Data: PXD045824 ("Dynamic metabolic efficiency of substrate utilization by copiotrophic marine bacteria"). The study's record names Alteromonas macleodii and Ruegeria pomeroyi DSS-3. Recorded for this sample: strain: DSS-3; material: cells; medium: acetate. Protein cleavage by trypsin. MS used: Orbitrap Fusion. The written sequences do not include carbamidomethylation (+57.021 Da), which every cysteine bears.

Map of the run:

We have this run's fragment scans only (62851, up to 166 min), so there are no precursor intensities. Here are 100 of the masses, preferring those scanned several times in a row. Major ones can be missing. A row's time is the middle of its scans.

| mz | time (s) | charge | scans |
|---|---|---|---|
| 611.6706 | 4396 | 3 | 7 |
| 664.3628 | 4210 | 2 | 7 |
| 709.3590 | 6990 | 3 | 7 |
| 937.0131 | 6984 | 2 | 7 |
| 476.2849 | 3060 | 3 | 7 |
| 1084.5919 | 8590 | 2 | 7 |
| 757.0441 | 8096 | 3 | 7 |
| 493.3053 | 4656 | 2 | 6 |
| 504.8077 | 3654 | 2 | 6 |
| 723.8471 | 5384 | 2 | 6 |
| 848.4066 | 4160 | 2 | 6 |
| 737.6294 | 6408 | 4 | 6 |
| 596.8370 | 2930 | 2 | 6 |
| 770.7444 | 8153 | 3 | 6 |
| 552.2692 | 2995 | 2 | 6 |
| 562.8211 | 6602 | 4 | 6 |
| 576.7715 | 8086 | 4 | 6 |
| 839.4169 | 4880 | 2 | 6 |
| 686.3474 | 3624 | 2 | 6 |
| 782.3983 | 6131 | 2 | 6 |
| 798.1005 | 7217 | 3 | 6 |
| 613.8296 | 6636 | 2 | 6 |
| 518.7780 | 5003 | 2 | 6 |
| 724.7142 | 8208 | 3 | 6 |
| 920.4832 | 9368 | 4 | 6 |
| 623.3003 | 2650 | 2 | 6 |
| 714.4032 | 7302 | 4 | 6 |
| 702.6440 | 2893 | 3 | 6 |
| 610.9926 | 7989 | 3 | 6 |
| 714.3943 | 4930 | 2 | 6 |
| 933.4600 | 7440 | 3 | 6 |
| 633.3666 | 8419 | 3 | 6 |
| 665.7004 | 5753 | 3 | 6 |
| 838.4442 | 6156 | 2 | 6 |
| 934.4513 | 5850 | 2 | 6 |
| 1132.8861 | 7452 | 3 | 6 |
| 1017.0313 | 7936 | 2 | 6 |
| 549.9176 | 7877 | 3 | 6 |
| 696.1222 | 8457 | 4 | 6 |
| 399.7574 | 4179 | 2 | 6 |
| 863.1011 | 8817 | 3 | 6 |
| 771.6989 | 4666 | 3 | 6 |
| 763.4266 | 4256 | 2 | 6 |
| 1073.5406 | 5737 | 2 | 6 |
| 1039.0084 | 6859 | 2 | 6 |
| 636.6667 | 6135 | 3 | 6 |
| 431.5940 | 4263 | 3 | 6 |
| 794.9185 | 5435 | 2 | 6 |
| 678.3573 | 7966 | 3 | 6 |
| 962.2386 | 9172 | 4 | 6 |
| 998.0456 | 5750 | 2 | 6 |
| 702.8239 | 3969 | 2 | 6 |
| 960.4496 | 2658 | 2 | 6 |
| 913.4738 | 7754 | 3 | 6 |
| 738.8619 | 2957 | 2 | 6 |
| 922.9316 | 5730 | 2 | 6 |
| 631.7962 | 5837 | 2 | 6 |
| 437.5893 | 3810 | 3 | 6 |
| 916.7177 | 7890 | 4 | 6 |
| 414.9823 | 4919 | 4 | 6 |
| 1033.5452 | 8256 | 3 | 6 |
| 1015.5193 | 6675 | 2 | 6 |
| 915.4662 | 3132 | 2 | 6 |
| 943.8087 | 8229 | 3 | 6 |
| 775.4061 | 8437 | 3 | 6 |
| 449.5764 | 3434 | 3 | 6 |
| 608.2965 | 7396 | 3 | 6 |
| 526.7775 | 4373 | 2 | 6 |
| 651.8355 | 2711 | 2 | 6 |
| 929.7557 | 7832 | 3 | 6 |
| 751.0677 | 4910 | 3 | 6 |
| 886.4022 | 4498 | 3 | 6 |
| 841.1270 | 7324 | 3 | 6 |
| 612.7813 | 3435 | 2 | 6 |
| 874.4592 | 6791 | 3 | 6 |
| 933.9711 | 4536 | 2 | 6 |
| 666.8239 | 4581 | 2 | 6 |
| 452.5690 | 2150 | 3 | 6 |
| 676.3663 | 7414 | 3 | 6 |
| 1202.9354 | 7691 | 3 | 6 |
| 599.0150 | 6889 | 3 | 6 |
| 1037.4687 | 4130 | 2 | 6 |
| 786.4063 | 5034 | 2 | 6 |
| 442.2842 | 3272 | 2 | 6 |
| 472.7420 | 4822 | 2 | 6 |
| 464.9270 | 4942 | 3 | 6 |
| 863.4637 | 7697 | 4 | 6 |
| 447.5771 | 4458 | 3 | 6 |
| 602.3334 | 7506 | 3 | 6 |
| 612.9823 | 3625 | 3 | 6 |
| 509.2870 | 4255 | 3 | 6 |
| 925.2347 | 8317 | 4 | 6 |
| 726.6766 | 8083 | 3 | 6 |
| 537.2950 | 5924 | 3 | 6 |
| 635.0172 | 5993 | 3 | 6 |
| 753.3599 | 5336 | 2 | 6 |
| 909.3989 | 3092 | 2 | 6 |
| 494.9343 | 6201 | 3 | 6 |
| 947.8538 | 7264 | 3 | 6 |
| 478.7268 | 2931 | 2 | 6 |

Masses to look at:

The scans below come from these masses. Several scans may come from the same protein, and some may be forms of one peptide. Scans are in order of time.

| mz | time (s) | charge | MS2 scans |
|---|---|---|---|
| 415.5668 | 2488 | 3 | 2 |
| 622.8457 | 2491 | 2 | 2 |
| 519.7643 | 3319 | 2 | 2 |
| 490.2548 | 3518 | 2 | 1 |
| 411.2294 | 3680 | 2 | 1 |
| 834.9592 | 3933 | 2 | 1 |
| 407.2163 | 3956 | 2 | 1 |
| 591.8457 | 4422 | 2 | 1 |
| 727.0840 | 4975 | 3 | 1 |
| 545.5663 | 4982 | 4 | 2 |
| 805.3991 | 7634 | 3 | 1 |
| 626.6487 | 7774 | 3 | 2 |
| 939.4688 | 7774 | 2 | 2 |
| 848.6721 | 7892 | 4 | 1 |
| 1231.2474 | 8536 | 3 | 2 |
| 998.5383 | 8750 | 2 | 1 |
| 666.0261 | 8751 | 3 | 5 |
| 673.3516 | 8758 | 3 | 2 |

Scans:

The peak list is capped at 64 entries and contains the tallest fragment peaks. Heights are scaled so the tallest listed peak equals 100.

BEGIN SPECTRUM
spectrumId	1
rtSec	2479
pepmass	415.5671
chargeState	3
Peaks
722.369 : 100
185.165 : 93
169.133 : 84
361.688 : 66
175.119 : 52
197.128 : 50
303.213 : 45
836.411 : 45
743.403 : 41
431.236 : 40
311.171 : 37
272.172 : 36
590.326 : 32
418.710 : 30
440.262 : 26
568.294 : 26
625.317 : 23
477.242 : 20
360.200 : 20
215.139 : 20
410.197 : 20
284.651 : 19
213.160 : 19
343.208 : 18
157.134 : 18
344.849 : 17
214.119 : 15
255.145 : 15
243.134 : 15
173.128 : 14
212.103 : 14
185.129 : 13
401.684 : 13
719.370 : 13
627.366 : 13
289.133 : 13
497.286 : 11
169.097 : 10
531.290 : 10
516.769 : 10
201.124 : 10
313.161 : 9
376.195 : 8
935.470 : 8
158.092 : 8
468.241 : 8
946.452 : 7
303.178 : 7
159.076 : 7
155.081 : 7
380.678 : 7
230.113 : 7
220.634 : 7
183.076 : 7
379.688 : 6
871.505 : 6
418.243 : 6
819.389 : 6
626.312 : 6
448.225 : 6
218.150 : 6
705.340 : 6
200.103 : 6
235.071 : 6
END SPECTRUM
Likeliest peptide: VIPVNPGHAGQR (high)
Protein: CoA-binding domain protein (SPO1153, Q5LUA2)
Peak assignments: 722.369 -> y7, 185.165 -> a2, 169.133 -> int(PV-CO), 361.688 -> y7²⁺, 175.119 -> y1, 197.128 -> int(PV), 836.411 -> y8, 431.236 -> y4, 311.171 -> int(PVN), 418.710 -> y8²⁺, 568.294 -> y5, 625.317 -> y6, 360.200 -> y3, 410.197 -> y8-NH3²⁺, 284.651 -> y5²⁺, 213.160 -> b2, 344.849 -> y10³⁺, 214.119 -> int(VN), 212.103 -> int(NP), 516.769 -> y10²⁺, 313.161 -> y6²⁺, 158.092 -> y1-NH3, 468.241 -> y9²⁺, 303.178 -> y2, 155.081 -> int(PG), 819.389 -> y8-NH3, 705.340 -> y7-NH3

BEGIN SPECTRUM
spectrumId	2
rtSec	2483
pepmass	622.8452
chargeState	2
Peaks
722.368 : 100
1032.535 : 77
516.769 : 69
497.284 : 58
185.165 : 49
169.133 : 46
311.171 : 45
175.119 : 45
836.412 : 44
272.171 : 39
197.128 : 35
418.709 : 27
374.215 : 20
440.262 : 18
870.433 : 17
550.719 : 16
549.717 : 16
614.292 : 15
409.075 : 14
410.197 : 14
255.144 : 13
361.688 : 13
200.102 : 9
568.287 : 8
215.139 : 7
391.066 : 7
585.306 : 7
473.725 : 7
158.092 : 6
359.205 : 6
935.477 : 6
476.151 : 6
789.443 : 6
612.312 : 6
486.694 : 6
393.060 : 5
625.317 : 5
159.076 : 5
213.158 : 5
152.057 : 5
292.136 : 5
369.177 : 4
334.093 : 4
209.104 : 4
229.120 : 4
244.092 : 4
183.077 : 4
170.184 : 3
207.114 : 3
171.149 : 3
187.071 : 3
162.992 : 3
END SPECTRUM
The same neutral mass as scan 1, at another charge and at about the same time. Shared peaks include that scan's y1, y5, y6, y7, y7²⁺, y8, y8²⁺ and y10²⁺.
Likeliest peptide: VIPVNPGHAGQR (high)
Protein: CoA-binding domain protein (SPO1153, Q5LUA2)
Peak assignments: 722.368 -> y7, 1032.535 -> y10, 516.769 -> y10²⁺, 185.165 -> a2, 169.133 -> int(PV-CO), 311.171 -> int(PVN), 175.119 -> y1, 836.412 -> y8, 197.128 -> int(PV), 418.709 -> y8²⁺, 410.197 -> y8-NH3²⁺, 361.688 -> y7²⁺, 568.287 -> y5, 158.092 -> y1-NH3, 935.477 -> y9, 625.317 -> y6, 213.158 -> b2, 209.104 -> int(HA)

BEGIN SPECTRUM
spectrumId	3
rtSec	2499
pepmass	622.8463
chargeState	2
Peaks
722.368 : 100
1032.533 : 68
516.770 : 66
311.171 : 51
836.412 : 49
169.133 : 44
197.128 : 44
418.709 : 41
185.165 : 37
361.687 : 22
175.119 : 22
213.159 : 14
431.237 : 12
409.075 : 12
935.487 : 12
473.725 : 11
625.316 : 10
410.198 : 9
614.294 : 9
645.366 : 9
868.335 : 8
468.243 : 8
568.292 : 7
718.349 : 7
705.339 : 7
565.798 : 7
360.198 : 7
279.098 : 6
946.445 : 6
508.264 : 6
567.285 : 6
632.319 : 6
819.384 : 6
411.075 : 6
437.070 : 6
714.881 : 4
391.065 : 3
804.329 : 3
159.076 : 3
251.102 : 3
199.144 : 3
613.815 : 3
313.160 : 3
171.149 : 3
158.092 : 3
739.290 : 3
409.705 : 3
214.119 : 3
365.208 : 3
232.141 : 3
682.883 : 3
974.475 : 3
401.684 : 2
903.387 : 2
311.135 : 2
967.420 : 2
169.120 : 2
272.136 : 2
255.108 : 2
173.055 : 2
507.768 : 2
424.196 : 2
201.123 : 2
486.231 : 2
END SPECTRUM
Same neutral mass as scan 1, in a different charge state and at about the same time. The peaks in common include that scan's y6, y6²⁺, y7, y7²⁺, y8, y8²⁺, y9²⁺ and y10²⁺.
Likeliest peptide: VIPVNPGHAGQR (high)
Protein: CoA-binding domain protein (SPO1153, Q5LUA2)
Peak assignments: 722.368 -> y7, 1032.533 -> y10, 516.770 -> y10²⁺, 311.171 -> int(PVN), 836.412 -> y8, 169.133 -> int(PV-CO), 197.128 -> int(PV), 418.709 -> y8²⁺, 185.165 -> a2, 361.687 -> y7²⁺, 175.119 -> y1, 213.159 -> b2, 431.237 -> y4, 935.487 -> y9, 625.316 -> y6, 410.198 -> y8-NH3²⁺, 468.243 -> y9²⁺, 568.292 -> y5, 705.339 -> y7-NH3, 360.198 -> y3, 819.384 -> y8-NH3, 313.160 -> y6²⁺, 158.092 -> y1-NH3, 214.119 -> int(VN)

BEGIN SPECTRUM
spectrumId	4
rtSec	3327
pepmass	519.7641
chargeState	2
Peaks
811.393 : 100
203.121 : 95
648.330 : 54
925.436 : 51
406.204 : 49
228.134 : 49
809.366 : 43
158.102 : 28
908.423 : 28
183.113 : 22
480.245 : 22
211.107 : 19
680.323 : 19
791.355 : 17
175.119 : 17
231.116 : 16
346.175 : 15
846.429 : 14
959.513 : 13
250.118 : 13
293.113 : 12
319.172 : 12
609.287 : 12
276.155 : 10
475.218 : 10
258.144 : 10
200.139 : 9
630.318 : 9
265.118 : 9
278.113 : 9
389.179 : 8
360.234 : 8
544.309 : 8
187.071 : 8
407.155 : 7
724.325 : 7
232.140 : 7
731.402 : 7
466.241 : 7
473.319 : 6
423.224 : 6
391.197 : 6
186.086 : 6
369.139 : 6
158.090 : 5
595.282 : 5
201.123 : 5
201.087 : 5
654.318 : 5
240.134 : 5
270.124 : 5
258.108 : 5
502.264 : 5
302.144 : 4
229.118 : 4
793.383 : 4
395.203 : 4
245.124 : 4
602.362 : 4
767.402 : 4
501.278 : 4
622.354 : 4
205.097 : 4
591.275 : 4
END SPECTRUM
Likeliest peptide: INYELSGSR (high)
Protein: Polyamine ABC transporter, permease protein (SPO3474, Q5LMT8)
Peak assignments: 811.393 -> y7, 648.330 -> y6, 925.436 -> y8, 406.204 -> y4, 228.134 -> b2, 183.113 -> int(LS-H2O), 211.107 -> b2-NH3, 175.119 -> y1, 250.118 -> int(NY-CO), 293.113 -> int(YE), 319.172 -> y3, 258.144 -> int(LSG), 200.139 -> a2, 630.318 -> y6-H2O, 265.118 -> int(YE-CO), 278.113 -> int(NY), 389.179 -> y4-NH3, 407.155 -> int(NYE), 391.197 -> b3, 158.090 -> y1-NH3, 201.123 -> int(LS), 240.134 -> int(LSG-H2O), 502.264 -> y5-NH3, 302.144 -> y3-NH3, 793.383 -> y7-H2O, 245.124 -> y2-NH3, 501.278 -> y5-H2O
Likely interfering peptide: MVEAEGFEK (2+), giving 231.116 -> b2, 276.155 -> y2, 423.224 -> y3, 480.245 -> y4, 609.287 -> y5, 680.323 -> y6, 809.366 -> y7

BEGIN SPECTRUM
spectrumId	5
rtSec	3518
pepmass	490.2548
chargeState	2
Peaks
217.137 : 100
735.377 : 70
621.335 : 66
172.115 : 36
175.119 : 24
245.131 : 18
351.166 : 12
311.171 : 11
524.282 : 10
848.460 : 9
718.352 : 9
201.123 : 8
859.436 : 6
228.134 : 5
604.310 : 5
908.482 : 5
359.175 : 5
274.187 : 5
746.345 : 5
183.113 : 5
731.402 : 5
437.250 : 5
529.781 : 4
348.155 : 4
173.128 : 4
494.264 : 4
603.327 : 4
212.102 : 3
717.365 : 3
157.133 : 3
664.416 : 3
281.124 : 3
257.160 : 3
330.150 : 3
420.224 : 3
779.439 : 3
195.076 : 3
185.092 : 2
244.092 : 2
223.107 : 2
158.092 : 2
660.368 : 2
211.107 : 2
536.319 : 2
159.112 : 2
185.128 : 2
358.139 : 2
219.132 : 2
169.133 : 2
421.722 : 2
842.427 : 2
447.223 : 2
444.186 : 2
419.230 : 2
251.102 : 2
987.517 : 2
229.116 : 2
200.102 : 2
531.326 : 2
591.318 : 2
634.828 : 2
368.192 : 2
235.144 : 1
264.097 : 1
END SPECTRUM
Likeliest peptide: MINPSYVR (high)
Protein: Polyamine ABC transporter, permease protein (SPO3474, Q5LMT8)
Peak assignments: 217.137 -> a2, 735.377 -> y6, 621.335 -> y5, 175.119 -> y1, 245.131 -> b2, 311.171 -> y5²⁺, 524.282 -> y4, 848.460 -> y7, 718.352 -> y6-NH3, 228.134 -> int(IN), 604.310 -> y5-NH3, 359.175 -> b3, 274.187 -> y2, 437.250 -> y3, 348.155 -> int(PSY), 603.327 -> y5-H2O, 212.102 -> int(NP), 717.365 -> y6-H2O, 257.160 -> y2-NH3, 420.224 -> y3-NH3, 185.092 -> int(PS), 223.107 -> int(SY-CO), 158.092 -> y1-NH3, 447.223 -> int(PSYV), 251.102 -> int(SY), 368.192 -> y6²⁺
Likely interfering peptide: VTSSSVEDKTFIR (3+), giving 201.123 -> b2, 536.319 -> y4, 664.416 -> y5, 779.439 -> y6, 908.482 -> y7

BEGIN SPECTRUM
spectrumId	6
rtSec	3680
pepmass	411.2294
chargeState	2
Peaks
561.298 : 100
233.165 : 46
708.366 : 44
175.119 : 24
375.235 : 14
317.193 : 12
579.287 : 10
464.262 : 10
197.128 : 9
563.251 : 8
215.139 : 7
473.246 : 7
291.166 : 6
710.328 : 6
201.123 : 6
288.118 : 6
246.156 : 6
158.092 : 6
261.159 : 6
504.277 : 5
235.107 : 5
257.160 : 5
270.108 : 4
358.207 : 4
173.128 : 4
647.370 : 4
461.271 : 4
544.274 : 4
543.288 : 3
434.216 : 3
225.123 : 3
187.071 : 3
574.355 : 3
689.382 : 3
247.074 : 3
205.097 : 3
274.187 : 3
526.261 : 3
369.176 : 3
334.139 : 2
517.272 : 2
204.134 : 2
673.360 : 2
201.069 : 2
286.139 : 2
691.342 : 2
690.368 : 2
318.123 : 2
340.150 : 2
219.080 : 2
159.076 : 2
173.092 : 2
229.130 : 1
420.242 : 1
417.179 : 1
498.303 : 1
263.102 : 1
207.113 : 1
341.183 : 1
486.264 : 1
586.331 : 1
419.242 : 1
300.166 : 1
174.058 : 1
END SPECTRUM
Likeliest peptide: LFGETVR (high)
Protein: CoA-binding domain protein (SPO1153, Q5LUA2)
Peak assignments: 561.298 -> y5, 233.165 -> a2, 708.366 -> y6, 175.119 -> y1, 375.235 -> y3, 201.123 -> int(TV), 288.118 -> int(GET), 158.092 -> y1-NH3, 261.159 -> b2, 504.277 -> y4, 257.160 -> y2-NH3, 270.108 -> int(GET-H2O), 358.207 -> y3-NH3, 173.128 -> int(TV-CO), 544.274 -> y5-NH3, 543.288 -> y5-H2O, 187.071 -> int(GE), 205.097 -> int(FG), 274.187 -> y2, 334.139 -> int(FGE), 691.342 -> y6-NH3, 159.076 -> int(GE-CO), 486.264 -> y4-H2O
Likely interfering peptide: MDLGISGK (2+), giving 204.134 -> y2, 247.074 -> b2, 291.166 -> y3, 417.179 -> b4, 461.271 -> y5, 574.355 -> y6, 689.382 -> y7

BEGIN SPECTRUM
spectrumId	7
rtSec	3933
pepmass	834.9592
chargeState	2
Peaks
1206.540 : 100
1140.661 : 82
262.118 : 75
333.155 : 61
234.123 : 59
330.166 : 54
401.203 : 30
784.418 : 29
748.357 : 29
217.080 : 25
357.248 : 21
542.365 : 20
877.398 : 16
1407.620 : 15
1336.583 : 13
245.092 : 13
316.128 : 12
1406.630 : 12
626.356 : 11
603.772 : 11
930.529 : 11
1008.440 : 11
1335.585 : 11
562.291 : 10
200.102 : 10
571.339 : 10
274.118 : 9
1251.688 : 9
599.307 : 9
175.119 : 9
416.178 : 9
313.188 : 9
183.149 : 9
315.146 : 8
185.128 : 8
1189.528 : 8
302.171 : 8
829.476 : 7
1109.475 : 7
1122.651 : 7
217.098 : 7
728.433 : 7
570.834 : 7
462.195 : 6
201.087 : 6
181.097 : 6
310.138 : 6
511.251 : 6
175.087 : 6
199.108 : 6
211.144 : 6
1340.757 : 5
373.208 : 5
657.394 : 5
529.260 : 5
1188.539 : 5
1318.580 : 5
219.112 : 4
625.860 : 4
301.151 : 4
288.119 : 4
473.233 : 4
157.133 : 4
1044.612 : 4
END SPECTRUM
Likeliest peptide: TDIAQPLTTADGKPLK (high)
Protein: Polyamine ABC transporter, permease protein (SPO3474, Q5LMT8)
Peak assignments: 1140.661 -> y11, 330.166 -> b3, 401.203 -> b4, 217.080 -> b2, 357.248 -> y3, 542.365 -> y5, 626.356 -> y12-NH3²⁺, 930.529 -> y9, 1251.688 -> y12-NH3, 599.307 -> int(PLTTAD), 313.188 -> int(IAQ), 302.171 -> a3, 829.476 -> y8, 1122.651 -> y11-H2O, 728.433 -> y7, 570.834 -> y11²⁺, 511.251 -> b5-H2O, 373.208 -> a4, 657.394 -> y6, 529.260 -> b5, 625.860 -> y12-H2O²⁺, 301.151 -> int(DGK), 288.119 -> int(TAD)
Likely interfering peptide: NFAEPTMEGETNATR (2+), giving 175.119 -> y1, 262.118 -> b2, 333.155 -> b3, 462.195 -> b4, 562.291 -> y5, 748.357 -> y7, 877.398 -> y8, 1008.440 -> y9, 1206.540 -> y11, 1335.585 -> y12

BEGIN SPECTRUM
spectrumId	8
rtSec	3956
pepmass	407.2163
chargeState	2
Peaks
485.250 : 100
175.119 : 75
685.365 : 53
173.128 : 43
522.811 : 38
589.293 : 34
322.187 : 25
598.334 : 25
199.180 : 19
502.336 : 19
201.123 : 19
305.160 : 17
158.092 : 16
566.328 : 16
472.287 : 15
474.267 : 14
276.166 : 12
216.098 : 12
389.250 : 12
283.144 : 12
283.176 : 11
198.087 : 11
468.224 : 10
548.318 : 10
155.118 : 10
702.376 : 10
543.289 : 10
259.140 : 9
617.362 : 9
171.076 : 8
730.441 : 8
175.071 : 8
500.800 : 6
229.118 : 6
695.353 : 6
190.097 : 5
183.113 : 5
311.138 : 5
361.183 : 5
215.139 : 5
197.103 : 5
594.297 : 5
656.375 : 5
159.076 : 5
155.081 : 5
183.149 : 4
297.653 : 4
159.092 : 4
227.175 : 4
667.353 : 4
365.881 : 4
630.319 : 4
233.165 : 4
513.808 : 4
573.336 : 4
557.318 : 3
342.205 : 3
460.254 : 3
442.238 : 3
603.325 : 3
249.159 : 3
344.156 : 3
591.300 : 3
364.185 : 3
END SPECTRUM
Likeliest peptide: GASLYFR (high)
Protein: Lipoprotein (HW564_20200, A0A850LNT1)
Peak assignments: 485.250 -> y3, 175.119 -> y1, 685.365 -> y5, 173.128 -> int(SL-CO), 322.187 -> y2, 598.334 -> y4, 201.123 -> int(SL), 305.160 -> y2-NH3, 158.092 -> y1-NH3, 216.098 -> b3, 283.144 -> int(YF-CO), 198.087 -> b3-H2O, 468.224 -> y3-NH3, 183.113 -> int(SL-H2O), 311.138 -> int(YF), 159.076 -> int(AS), 667.353 -> y5-H2O, 364.185 -> int(SLY)
Likely interfering peptide: SSTGRLDLLTR (3+), giving 175.071 -> b2, 276.166 -> y2, 389.250 -> y3, 502.336 -> y4, 617.362 -> y5, 730.441 -> y6

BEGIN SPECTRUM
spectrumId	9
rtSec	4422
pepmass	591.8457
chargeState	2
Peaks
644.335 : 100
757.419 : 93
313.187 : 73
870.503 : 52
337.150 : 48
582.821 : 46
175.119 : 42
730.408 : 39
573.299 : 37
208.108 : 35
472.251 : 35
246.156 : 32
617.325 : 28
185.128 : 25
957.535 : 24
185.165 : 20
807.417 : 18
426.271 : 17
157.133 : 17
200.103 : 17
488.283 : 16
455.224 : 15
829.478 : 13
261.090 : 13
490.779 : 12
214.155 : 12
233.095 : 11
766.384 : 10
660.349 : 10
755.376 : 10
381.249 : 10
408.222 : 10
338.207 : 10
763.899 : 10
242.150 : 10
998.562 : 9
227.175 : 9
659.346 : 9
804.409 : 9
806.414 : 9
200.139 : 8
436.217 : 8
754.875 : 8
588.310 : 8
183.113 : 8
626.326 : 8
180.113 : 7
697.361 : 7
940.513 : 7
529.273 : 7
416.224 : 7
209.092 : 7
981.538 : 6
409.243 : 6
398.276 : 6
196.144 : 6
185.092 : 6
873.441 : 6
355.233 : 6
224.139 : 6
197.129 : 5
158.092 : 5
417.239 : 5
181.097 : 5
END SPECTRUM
Likeliest peptide: LAQLLATPEAR (high)
Protein: Universal stress family protein (SPO0463, Q5LW79)
Peak assignments: 644.335 -> y6, 757.419 -> y7, 313.187 -> b3, 870.503 -> y8, 175.119 -> y1, 573.299 -> y5, 472.251 -> y4, 246.156 -> y2, 185.128 -> b2, 426.271 -> b4, 157.133 -> a2, 200.103 -> int(AQ), 455.224 -> y4-NH3, 490.779 -> y9-H2O²⁺, 214.155 -> int(QL-CO), 242.150 -> int(QL), 998.562 -> y9, 227.175 -> int(LL), 626.326 -> y6-H2O, 981.538 -> y9-NH3, 409.243 -> b4-NH3, 398.276 -> a4, 355.233 -> int(QLL), 158.092 -> y1-NH3
Likely interfering peptide: EMIFAATPSGR (2+), giving 261.090 -> b2, 416.224 -> y4, 588.310 -> y6, 659.346 -> y7, 806.414 -> y8

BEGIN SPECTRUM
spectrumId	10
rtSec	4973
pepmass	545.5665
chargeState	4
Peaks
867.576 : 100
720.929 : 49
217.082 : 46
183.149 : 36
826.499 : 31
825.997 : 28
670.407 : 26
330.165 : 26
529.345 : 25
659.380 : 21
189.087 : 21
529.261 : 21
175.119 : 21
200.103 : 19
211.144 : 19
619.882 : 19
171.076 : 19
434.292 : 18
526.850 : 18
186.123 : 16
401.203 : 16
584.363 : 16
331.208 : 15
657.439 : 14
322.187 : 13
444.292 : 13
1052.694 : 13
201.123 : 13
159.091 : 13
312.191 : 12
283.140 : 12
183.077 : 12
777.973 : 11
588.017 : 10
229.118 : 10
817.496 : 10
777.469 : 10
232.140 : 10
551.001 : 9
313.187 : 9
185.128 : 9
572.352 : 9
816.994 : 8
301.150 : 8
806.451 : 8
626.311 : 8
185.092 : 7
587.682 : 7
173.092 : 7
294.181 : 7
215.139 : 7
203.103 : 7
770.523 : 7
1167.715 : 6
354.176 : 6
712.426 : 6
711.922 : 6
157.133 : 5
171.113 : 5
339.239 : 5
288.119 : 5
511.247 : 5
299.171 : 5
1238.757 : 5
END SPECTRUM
Against scan 7, this peptide measures about 510.33 Da heavier. Recurring here: scan 7's b2, b3, b4 and b5. Shifted by that mass, divided by the ion's charge: that scan's y3 to 867.576 (y8 here), y5 to 1052.694 (y10 here), y6 to 1167.715 (y11 here), y7 to 1238.757 (y12 here), y11²⁺ to 825.997 (y16²⁺ here).
Likeliest peptide: TDIAQPLTTADGKPLKGALLR (high)
Protein: Polyamine ABC transporter, permease protein (SPO3474, Q5LMT8)
Peak assignments: 867.576 -> y8, 720.929 -> y14²⁺, 217.082 -> b2, 183.149 -> int(PL-CO), 826.499 -> y16²⁺ M+1, 825.997 -> y16²⁺, 670.407 -> y13²⁺, 330.165 -> b3, 529.345 -> y5, 189.087 -> a2, 529.261 -> b5, 175.119 -> y1, 200.103 -> int(AQ), 211.144 -> int(PL), 619.882 -> y12²⁺, 434.292 -> y8²⁺, 526.850 -> y10²⁺, 186.123 -> int(GK), 401.203 -> b4, 584.363 -> y11²⁺, 657.439 -> y6, 1052.694 -> y10, 201.123 -> int(DI-CO), 312.191 -> int(PLT), 777.973 -> y15²⁺ M+1, 229.118 -> int(DI), 817.496 -> y16-H2O²⁺ M+1, 777.469 -> y15²⁺, 551.001 -> y16³⁺, 313.187 -> int(IAQ), 185.128 -> int(IA), 816.994 -> y16-H2O²⁺, 301.150 -> int(DGK), 626.311 -> b6, 185.092 -> int(TT-H2O), 173.092 -> int(TA), 294.181 -> int(PLT-H2O), 215.139 -> int(LT), 203.103 -> int(TT), 770.523 -> y7, 1167.715 -> y11, 712.426 -> y14-H2O²⁺ M+1, 711.922 -> y14-H2O²⁺, 157.133 -> int(IA-CO), 339.239 -> int(KPL), 288.119 -> int(TAD), 511.247 -> b5-H2O, 1238.757 -> y12

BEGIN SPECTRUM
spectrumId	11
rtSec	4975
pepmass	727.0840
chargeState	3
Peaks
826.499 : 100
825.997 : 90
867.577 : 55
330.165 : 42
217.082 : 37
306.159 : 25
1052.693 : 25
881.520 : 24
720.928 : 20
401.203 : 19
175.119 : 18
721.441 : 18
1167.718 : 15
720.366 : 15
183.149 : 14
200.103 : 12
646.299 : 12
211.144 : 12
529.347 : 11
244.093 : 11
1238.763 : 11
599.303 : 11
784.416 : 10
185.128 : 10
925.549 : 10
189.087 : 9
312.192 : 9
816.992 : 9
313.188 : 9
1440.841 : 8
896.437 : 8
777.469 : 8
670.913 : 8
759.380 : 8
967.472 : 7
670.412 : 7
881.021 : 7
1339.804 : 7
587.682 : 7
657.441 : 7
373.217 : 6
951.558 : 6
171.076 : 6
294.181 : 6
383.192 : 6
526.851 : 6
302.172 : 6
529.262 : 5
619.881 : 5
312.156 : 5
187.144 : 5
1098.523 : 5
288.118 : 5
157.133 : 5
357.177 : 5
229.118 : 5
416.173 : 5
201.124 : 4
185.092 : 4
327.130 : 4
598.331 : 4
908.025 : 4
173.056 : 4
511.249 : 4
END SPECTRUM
Same neutral mass as scan 10, in a different charge state and at about the same time. Shared peaks include scan 10's y10²⁺, y11, y12, y12²⁺, y13²⁺, y14²⁺, y15²⁺ and y16²⁺.
Likeliest peptide: TDIAQPLTTADGKPLKGALLR (high)
Protein: Polyamine ABC transporter, permease protein (SPO3474, Q5LMT8)
Peak assignments: 826.499 -> y16²⁺ M+1, 825.997 -> y16²⁺, 867.577 -> y8, 330.165 -> b3, 217.082 -> b2, 1052.693 -> y10, 881.520 -> y17-NH3²⁺, 720.928 -> y14²⁺, 401.203 -> b4, 175.119 -> y1, 1167.718 -> y11, 183.149 -> int(PL-CO), 200.103 -> int(AQ), 211.144 -> int(PL), 529.347 -> y5, 244.093 -> int(ADG), 1238.763 -> y12, 599.303 -> int(PLTTAD), 185.128 -> int(IA), 925.549 -> y18²⁺, 189.087 -> a2, 312.192 -> int(PLT), 816.992 -> y16-H2O²⁺, 313.188 -> int(IAQ), 1440.841 -> y14, 777.469 -> y15²⁺, 670.913 -> y13²⁺ M+1, 670.412 -> y13²⁺, 881.021 -> y17-H2O²⁺, 1339.804 -> y13, 657.441 -> y6, 294.181 -> int(PLT-H2O), 383.192 -> b4-H2O, 526.851 -> y10²⁺, 302.172 -> a3, 529.262 -> b5, 619.881 -> y12²⁺, 312.156 -> b3-H2O, 288.118 -> int(TAD), 157.133 -> int(IA-CO), 229.118 -> int(DI), 201.124 -> int(DI-CO), 173.056 -> int(DG), 511.249 -> b5-H2O

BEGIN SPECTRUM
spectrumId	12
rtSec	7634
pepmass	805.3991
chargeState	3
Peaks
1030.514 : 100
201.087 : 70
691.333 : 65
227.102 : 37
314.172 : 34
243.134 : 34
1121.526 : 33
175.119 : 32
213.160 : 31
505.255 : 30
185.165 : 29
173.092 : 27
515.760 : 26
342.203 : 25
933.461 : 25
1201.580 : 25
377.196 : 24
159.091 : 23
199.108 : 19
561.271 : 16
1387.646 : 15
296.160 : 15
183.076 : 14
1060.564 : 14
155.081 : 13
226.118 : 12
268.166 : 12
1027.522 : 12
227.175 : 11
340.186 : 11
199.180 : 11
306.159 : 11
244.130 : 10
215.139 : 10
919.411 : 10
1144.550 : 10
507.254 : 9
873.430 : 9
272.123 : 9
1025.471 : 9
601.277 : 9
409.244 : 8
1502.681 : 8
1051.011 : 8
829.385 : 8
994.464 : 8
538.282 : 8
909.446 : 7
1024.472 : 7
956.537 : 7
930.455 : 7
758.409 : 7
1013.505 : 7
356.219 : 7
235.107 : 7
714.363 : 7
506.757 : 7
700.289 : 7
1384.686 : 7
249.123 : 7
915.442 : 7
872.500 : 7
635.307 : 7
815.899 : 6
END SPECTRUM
Likeliest peptide: EAILELDKDWGNPELWQAMR (high)
Protein: Polyamine ABC transporter, permease protein (SPO3474, Q5LMT8)
Peak assignments: 1030.514 -> y8, 201.087 -> b2, 691.333 -> y5, 227.102 -> int(PE), 314.172 -> b3, 243.134 -> int(LE), 175.119 -> y1, 505.255 -> y4, 173.092 -> a2, 515.760 -> y8²⁺, 933.461 -> y7, 1201.580 -> y10, 377.196 -> y3, 159.091 -> immonium W, 199.108 -> int(PE-CO), 1387.646 -> y11, 296.160 -> b3-H2O, 183.076 -> b2-H2O, 1027.522 -> b9, 227.175 -> int(IL), 340.186 -> int(PEL), 199.180 -> int(IL-CO), 306.159 -> y2, 244.130 -> int(DK), 215.139 -> int(LE-CO), 1144.550 -> y9, 409.244 -> b4-H2O, 1502.681 -> y12, 1051.011 -> y17²⁺, 994.464 -> y16²⁺, 538.282 -> b5-H2O, 356.219 -> int(ILE), 506.757 -> y8-H2O²⁺, 1384.686 -> b12, 915.442 -> y7-H2O, 815.899 -> y13²⁺
Likely interfering peptide: VLEFPDSVWDAFGK (2+), giving 213.160 -> b2, 342.203 -> b3, 909.446 -> y8, 1024.472 -> y9, 1121.526 -> y10

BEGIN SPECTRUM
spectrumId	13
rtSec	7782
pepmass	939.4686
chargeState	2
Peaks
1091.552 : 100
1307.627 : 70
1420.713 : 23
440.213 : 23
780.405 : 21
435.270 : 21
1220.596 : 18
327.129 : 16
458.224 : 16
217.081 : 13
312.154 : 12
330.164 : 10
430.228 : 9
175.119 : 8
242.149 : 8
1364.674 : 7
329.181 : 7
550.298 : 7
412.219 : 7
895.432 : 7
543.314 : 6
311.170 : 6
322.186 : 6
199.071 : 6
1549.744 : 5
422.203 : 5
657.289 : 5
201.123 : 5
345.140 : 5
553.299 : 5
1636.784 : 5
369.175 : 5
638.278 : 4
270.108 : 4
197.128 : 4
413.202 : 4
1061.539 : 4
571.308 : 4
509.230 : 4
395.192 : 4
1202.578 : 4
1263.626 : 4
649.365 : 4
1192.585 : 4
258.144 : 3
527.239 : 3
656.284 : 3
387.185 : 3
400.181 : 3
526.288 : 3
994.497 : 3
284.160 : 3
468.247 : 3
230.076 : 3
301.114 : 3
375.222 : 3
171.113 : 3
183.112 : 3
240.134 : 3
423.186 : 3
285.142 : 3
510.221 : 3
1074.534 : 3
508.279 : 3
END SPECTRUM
Likeliest peptide: AGLSEISEPVDMVDIFR (high)
Protein: CoA-binding domain protein (SPO1153, Q5LUA2)
Peak assignments: 1091.552 -> y9, 1307.627 -> y11, 1420.713 -> y12, 440.213 -> b5-H2O, 780.405 -> y6, 435.270 -> y3, 1220.596 -> y10, 458.224 -> b5, 217.081 -> int(SE), 312.154 -> int(PVD), 330.164 -> int(LSE), 430.228 -> a5, 175.119 -> y1, 242.149 -> b3, 329.181 -> b4, 550.298 -> y4, 895.432 -> y7, 543.314 -> a6, 311.170 -> b4-H2O, 322.186 -> y2, 199.071 -> int(SE-H2O), 1549.744 -> y13, 657.289 -> int(PVDMVD), 201.123 -> int(LS), 553.299 -> b6-H2O, 1636.784 -> y14, 197.128 -> int(PV), 413.202 -> int(SEPV), 571.308 -> b6, 1202.578 -> y10-H2O, 649.365 -> y5, 258.144 -> int(GLS), 387.185 -> int(GLSE), 994.497 -> y8, 183.112 -> int(LS-H2O), 240.134 -> int(GLS-H2O), 1074.534 -> y9-NH3
Likely interfering peptide: VADNITAMSDGNLTVDLK (2+), giving 171.113 -> b2, 375.222 -> y3, 400.181 -> b4, 1061.539 -> y10, 1192.585 -> y11, 1263.626 -> y12, 1364.674 -> y13

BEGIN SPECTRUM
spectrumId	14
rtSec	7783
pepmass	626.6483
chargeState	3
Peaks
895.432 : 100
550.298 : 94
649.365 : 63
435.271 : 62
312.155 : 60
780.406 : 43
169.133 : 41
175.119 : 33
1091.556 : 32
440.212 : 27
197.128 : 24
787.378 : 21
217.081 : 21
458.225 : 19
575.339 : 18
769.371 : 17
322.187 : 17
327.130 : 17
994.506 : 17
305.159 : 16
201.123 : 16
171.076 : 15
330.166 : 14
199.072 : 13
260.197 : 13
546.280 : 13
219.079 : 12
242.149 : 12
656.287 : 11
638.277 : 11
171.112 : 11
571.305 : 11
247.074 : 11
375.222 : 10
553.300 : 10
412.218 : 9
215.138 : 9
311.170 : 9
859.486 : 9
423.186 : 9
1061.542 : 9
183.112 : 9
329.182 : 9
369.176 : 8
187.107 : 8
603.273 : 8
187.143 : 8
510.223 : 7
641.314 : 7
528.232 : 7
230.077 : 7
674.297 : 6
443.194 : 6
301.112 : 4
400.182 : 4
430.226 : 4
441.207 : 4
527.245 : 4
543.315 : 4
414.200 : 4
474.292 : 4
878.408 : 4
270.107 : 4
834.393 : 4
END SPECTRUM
The same neutral mass as scan 13, at another charge and at about the same time. Recurring here: scan 13's y2, y3, y4, y5, y6, y7, y8 and y9.
Likeliest peptide: AGLSEISEPVDMVDIFR (high)
Protein: CoA-binding domain protein (SPO1153, Q5LUA2)
Peak assignments: 895.432 -> y7, 550.298 -> y4, 649.365 -> y5, 435.271 -> y3, 312.155 -> int(PVD), 780.406 -> y6, 169.133 -> int(PV-CO), 175.119 -> y1, 1091.556 -> y9, 440.212 -> b5-H2O, 197.128 -> int(PV), 787.378 -> b8, 217.081 -> int(SE), 458.225 -> b5, 769.371 -> b8-H2O, 322.187 -> y2, 994.506 -> y8, 305.159 -> y2-NH3, 201.123 -> int(LS), 330.166 -> int(LSE), 199.072 -> int(SE-H2O), 546.280 -> y9²⁺, 219.079 -> int(DM-CO), 242.149 -> b3, 571.305 -> b6, 247.074 -> int(DM), 553.300 -> b6-H2O, 311.170 -> b4-H2O, 183.112 -> int(LS-H2O), 329.182 -> b4, 443.194 -> int(PVDM), 430.226 -> a5, 543.315 -> a6, 878.408 -> y7-NH3
Likely interfering peptide: VADNITAMSDGNLTVDLK (3+), giving 171.112 -> b2, 260.197 -> y2, 375.222 -> y3, 400.182 -> b4, 474.292 -> y4, 575.339 -> y5, 859.486 -> y8, 1061.542 -> y10

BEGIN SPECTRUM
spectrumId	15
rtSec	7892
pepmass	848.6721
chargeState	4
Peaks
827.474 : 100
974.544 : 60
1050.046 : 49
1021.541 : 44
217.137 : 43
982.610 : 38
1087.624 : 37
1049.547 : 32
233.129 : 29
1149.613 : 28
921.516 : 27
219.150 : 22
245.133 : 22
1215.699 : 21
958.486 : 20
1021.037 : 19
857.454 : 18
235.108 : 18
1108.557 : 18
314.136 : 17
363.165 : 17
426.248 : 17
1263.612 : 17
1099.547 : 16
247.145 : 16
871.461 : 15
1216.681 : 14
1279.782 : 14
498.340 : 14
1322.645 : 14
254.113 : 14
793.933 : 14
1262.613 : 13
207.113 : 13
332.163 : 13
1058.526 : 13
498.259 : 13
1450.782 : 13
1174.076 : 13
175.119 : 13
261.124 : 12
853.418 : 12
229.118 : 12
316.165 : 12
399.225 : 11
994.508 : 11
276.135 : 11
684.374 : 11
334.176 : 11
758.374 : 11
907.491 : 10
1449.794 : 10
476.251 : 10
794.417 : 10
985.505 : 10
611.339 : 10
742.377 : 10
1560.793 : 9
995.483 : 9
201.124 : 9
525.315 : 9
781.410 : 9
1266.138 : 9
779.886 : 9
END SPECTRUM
Likeliest peptide: no confident match

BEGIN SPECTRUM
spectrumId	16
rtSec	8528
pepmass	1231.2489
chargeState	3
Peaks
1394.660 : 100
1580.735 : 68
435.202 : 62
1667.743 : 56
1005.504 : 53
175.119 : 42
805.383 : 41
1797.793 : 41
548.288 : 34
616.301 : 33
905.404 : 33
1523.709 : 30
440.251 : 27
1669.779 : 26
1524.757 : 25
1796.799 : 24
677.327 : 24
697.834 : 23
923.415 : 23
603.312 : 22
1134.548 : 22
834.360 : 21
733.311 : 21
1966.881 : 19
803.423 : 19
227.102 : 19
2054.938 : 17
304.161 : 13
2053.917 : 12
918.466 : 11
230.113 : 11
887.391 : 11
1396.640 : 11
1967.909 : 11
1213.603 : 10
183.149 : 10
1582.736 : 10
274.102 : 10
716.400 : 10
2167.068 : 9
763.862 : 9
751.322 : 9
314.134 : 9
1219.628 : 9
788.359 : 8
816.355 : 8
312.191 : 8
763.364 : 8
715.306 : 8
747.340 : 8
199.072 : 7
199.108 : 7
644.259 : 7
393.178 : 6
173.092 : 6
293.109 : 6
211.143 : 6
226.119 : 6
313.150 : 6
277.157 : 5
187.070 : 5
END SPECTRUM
Likeliest peptide: TASEGFSATAPITQYLSGLESGEYPESLQEIMER (high)
Protein: Lipoprotein (HW564_20200, A0A850LNT1)
Peak assignments: 1394.660 -> y11, 1580.735 -> y13, 435.202 -> y3, 1667.743 -> y14, 1005.504 -> y8, 175.119 -> y1, 805.383 -> y6, 1797.793 -> y15 M+1, 548.288 -> y4, 616.301 -> y10²⁺, 905.404 -> b10-H2O, 1523.709 -> y12, 440.251 -> int(PITQ), 1796.799 -> y15, 677.327 -> y5, 697.834 -> y11²⁺, 923.415 -> b10, 603.312 -> int(PITQY), 1134.548 -> y9, 834.360 -> b9-H2O, 733.311 -> b8-H2O, 1966.881 -> y17, 227.102 -> int(PE), 304.161 -> y2, 2053.917 -> y18, 918.466 -> y7, 230.113 -> int(TQ), 1213.603 -> y10-H2O, 183.149 -> int(PI-CO), 274.102 -> int(SEG), 716.400 -> int(PITQYL), 751.322 -> b8, 314.134 -> int(PES), 788.359 -> y6-NH3, 312.191 -> int(PIT), 199.108 -> int(PE-CO), 393.178 -> int(TQY), 173.092 -> b2, 211.143 -> int(PI), 187.070 -> int(EG)

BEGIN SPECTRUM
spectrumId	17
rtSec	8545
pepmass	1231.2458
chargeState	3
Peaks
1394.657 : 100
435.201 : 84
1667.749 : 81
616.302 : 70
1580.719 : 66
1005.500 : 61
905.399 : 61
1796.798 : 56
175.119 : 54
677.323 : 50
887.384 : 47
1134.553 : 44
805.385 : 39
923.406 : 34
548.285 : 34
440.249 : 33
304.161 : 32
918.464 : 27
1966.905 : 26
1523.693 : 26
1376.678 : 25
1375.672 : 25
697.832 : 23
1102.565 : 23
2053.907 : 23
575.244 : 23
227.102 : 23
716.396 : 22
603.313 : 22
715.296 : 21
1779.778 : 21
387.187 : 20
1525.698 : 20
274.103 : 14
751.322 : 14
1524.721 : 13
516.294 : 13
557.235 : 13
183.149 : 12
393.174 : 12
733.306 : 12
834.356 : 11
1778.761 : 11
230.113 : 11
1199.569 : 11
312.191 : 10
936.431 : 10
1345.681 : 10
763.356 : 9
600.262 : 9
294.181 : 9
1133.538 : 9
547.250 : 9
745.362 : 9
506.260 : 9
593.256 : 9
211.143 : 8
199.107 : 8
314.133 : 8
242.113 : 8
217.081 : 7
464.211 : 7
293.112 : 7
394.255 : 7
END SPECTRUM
Same precursor as scan 16 and at about the same time. The peaks in common include that scan's y11, y11²⁺, y12, y13, y14, y15, y17 and y18.
Likeliest peptide: TASEGFSATAPITQYLSGLESGEYPESLQEIMER (high)
Protein: Lipoprotein (HW564_20200, A0A850LNT1)
Peak assignments: 1394.657 -> y11, 435.201 -> y3, 1667.749 -> y14, 616.302 -> y10²⁺, 1580.719 -> y13, 1005.500 -> y8, 905.399 -> b10-H2O, 1796.798 -> y15, 175.119 -> y1, 677.323 -> y5, 1134.553 -> y9, 805.385 -> y6, 923.406 -> b10, 548.285 -> y4, 440.249 -> int(PITQ), 304.161 -> y2, 918.464 -> y7, 1966.905 -> y17, 1523.693 -> y12, 697.832 -> y11²⁺, 2053.907 -> y18, 575.244 -> b6-H2O, 227.102 -> int(PE), 716.396 -> int(PITQYL), 603.313 -> int(PITQY), 1779.778 -> y15-NH3, 387.187 -> int(SGLE), 1525.698 -> b15, 274.103 -> int(SEG), 751.322 -> b8, 183.149 -> int(PI-CO), 393.174 -> int(TQY), 733.306 -> b8-H2O, 834.356 -> b9-H2O, 230.113 -> int(TQ), 312.191 -> int(PIT), 294.181 -> int(PIT-H2O), 1133.538 -> b12, 506.260 -> int(ITQY), 593.256 -> b6, 211.143 -> int(PI), 199.107 -> int(PE-CO), 314.133 -> int(PES), 242.113 -> b3-H2O, 217.081 -> int(SE), 293.112 -> int(EY)

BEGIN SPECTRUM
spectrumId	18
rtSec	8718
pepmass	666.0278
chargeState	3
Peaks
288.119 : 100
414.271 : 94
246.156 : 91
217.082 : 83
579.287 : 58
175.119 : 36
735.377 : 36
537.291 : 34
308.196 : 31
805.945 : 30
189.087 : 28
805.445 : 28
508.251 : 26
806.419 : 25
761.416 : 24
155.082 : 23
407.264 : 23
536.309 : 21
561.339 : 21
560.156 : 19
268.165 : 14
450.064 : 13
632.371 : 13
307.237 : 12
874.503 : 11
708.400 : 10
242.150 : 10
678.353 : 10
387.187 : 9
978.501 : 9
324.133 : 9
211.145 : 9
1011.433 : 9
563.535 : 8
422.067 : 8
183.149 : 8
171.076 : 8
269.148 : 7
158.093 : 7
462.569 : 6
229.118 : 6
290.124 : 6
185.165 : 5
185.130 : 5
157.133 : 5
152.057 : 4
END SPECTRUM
Likeliest peptide: SEAVPPIVEEALEAFPGLK (high)
Protein: CoA-binding domain protein (SPO1153, Q5LUA2)
Peak assignments: 288.119 -> b3, 414.271 -> y4, 217.082 -> b2, 308.196 -> int(PPI), 805.945 -> y15²⁺ M+1, 189.087 -> a2, 805.445 -> y15²⁺, 761.416 -> y7, 407.264 -> int(VPPI), 536.309 -> int(PPIVE), 561.339 -> y5, 268.165 -> int(AVP), 632.371 -> y6, 874.503 -> y8, 387.187 -> b4

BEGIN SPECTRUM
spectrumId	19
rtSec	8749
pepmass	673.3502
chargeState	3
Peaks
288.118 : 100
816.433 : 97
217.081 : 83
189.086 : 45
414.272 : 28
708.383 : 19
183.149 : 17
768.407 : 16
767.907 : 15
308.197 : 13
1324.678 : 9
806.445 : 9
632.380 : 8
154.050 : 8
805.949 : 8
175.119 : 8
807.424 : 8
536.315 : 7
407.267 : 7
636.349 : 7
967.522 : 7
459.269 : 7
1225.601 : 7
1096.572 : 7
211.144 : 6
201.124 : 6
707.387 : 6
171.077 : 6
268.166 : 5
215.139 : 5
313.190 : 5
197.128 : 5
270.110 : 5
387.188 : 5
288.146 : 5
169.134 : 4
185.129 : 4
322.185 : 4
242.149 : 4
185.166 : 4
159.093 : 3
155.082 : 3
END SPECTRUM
Relative to scan 18, this peptide measures about 21.97 Da heavier. Shared peaks include scan 18's b2, b3, b4, y4 and y6. Moved by the same mass, divided by the ion's charge: scan 18's y15²⁺ to 816.433.
Likeliest peptide: SEAVPPIVEEALEAFPGLK + a sodium ion in place of a proton (+21.982 Da) (site open) (fairly high)
Protein: CoA-binding domain protein (SPO1153, Q5LUA2)
Peak assignments: 288.118 -> b3, 816.433 -> y15²⁺, 217.081 -> b2, 189.086 -> a2, 414.272 -> y4, 183.149 -> int(PI-CO), 768.407 -> y14²⁺ M+1, 767.907 -> y14²⁺, 308.197 -> int(PPI), 1324.678 -> y12, 632.380 -> y6, 807.424 -> y15-H2O²⁺, 407.267 -> int(VPPI), 967.522 -> y9, 1225.601 -> y11, 1096.572 -> y10, 211.144 -> int(PI), 268.166 -> int(AVP), 197.128 -> int(VP), 270.110 -> b3-H2O, 387.188 -> b4, 169.134 -> int(VP-CO), 185.129 -> int(AL), 155.082 -> int(PG)

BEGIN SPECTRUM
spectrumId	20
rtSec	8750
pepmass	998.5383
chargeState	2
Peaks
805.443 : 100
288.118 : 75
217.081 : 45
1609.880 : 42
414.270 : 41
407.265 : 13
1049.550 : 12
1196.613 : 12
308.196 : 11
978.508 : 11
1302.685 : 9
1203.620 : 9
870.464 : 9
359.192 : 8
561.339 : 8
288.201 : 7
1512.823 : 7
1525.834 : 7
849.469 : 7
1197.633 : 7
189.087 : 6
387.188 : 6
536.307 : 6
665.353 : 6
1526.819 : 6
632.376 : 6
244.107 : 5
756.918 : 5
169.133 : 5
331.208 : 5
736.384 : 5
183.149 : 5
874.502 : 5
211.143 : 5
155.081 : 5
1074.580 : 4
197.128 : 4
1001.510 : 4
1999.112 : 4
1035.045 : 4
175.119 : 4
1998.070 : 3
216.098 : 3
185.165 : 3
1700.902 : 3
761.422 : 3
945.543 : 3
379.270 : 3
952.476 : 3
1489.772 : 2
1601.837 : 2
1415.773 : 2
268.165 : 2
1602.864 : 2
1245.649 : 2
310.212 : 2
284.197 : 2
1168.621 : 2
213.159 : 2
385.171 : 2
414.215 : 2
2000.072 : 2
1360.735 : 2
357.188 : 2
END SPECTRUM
The same neutral mass as scan 18, in a different charge state. Shared peaks include scan 18's b3, b4, y4, y5, y6, y7, y8 and y15²⁺.
Likeliest peptide: SEAVPPIVEEALEAFPGLK (high)
Protein: CoA-binding domain protein (SPO1153, Q5LUA2)
Peak assignments: 805.443 -> y15²⁺, 288.118 -> b3, 217.081 -> b2, 1609.880 -> y15, 414.270 -> y4, 407.265 -> int(VPPI), 308.196 -> int(PPI), 1302.685 -> y12, 1203.620 -> y11, 359.192 -> a4, 561.339 -> y5, 1512.823 -> y14, 189.087 -> a2, 387.188 -> b4, 536.307 -> int(PPIVE), 665.353 -> int(PPIVEE), 632.376 -> y6, 756.918 -> y14²⁺, 169.133 -> int(VP-CO), 183.149 -> int(PI-CO), 874.502 -> y8, 211.143 -> int(PI), 155.081 -> int(PG), 1074.580 -> y10, 197.128 -> int(VP), 185.165 -> int(IV-CO), 761.422 -> y7, 945.543 -> y9, 1415.773 -> y13, 268.165 -> int(AVP), 310.212 -> int(PIV), 213.159 -> int(IV)
Likely interfering peptide: NTAAGNLGLIAPTVVIEDDIKELTVDGVR (3+), giving 175.119 -> y1, 216.098 -> b2, 331.208 -> y3, 1601.837 -> y14, 1700.902 -> y15, 1998.070 -> y18

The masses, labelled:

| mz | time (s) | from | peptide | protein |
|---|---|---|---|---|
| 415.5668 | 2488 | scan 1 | VIPVNPGHAGQR | CoA-binding domain protein (Q5LUA2) |
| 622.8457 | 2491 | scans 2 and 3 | VIPVNPGHAGQR | CoA-binding domain protein (Q5LUA2) |
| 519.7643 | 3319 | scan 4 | INYELSGSR | Polyamine ABC transporter, permease protein (Q5LMT8) |
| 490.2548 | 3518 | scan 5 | MINPSYVR | Polyamine ABC transporter, permease protein (Q5LMT8) |
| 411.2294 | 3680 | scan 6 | LFGETVR | CoA-binding domain protein (Q5LUA2) |
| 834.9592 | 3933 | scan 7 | TDIAQPLTTADGKPLK | Polyamine ABC transporter, permease protein (Q5LMT8) |
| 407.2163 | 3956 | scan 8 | GASLYFR | Lipoprotein (A0A850LNT1) |
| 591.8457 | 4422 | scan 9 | LAQLLATPEAR | Universal stress family protein (Q5LW79) |
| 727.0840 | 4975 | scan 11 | TDIAQPLTTADGKPLKGALLR | Polyamine ABC transporter, permease protein (Q5LMT8) |
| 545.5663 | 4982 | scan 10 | TDIAQPLTTADGKPLKGALLR | Polyamine ABC transporter, permease protein (Q5LMT8) |
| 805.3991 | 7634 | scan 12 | EAILELDKDWGNPELWQAMR | Polyamine ABC transporter, permease protein (Q5LMT8) |
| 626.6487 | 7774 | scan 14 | AGLSEISEPVDMVDIFR | CoA-binding domain protein (Q5LUA2) |
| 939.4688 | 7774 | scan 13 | AGLSEISEPVDMVDIFR | CoA-binding domain protein (Q5LUA2) |
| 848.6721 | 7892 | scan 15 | unassigned | - |
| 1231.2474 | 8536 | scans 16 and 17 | TASEGFSATAPITQYLSGLESGEYPESLQEIMER | Lipoprotein (A0A850LNT1) |
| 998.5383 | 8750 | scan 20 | SEAVPPIVEEALEAFPGLK | CoA-binding domain protein (Q5LUA2) |
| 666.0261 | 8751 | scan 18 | SEAVPPIVEEALEAFPGLK | CoA-binding domain protein (Q5LUA2) |
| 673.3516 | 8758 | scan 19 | SEAVPPIVEEALEAFPGLK and a sodium ion in place of a proton (+21.982 Da), position not fixed by the fragments | CoA-binding domain protein (Q5LUA2) |

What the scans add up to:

- Scans 1, 2, 3, 6, 13, 14, 18, 19 and 20: 4 peptides of CoA-binding domain protein (SPO1153, Q5LUA2). These scans cover residues 48-83 and 85-103 of its 158 residues.
- Scans 4, 5, 7, 10, 11 and 12: 5 peptides of Polyamine ABC transporter, permease protein (SPO3474, Q5LMT8). These scans cover residues 2-22, 122-130, 149-168 and 319-326 of its 427 residues.
- Scans 8, 16 and 17: 2 peptides of Lipoprotein (HW564_20200, A0A850LNT1). These scans cover residues 26-59 and 103-109 of its 132 residues.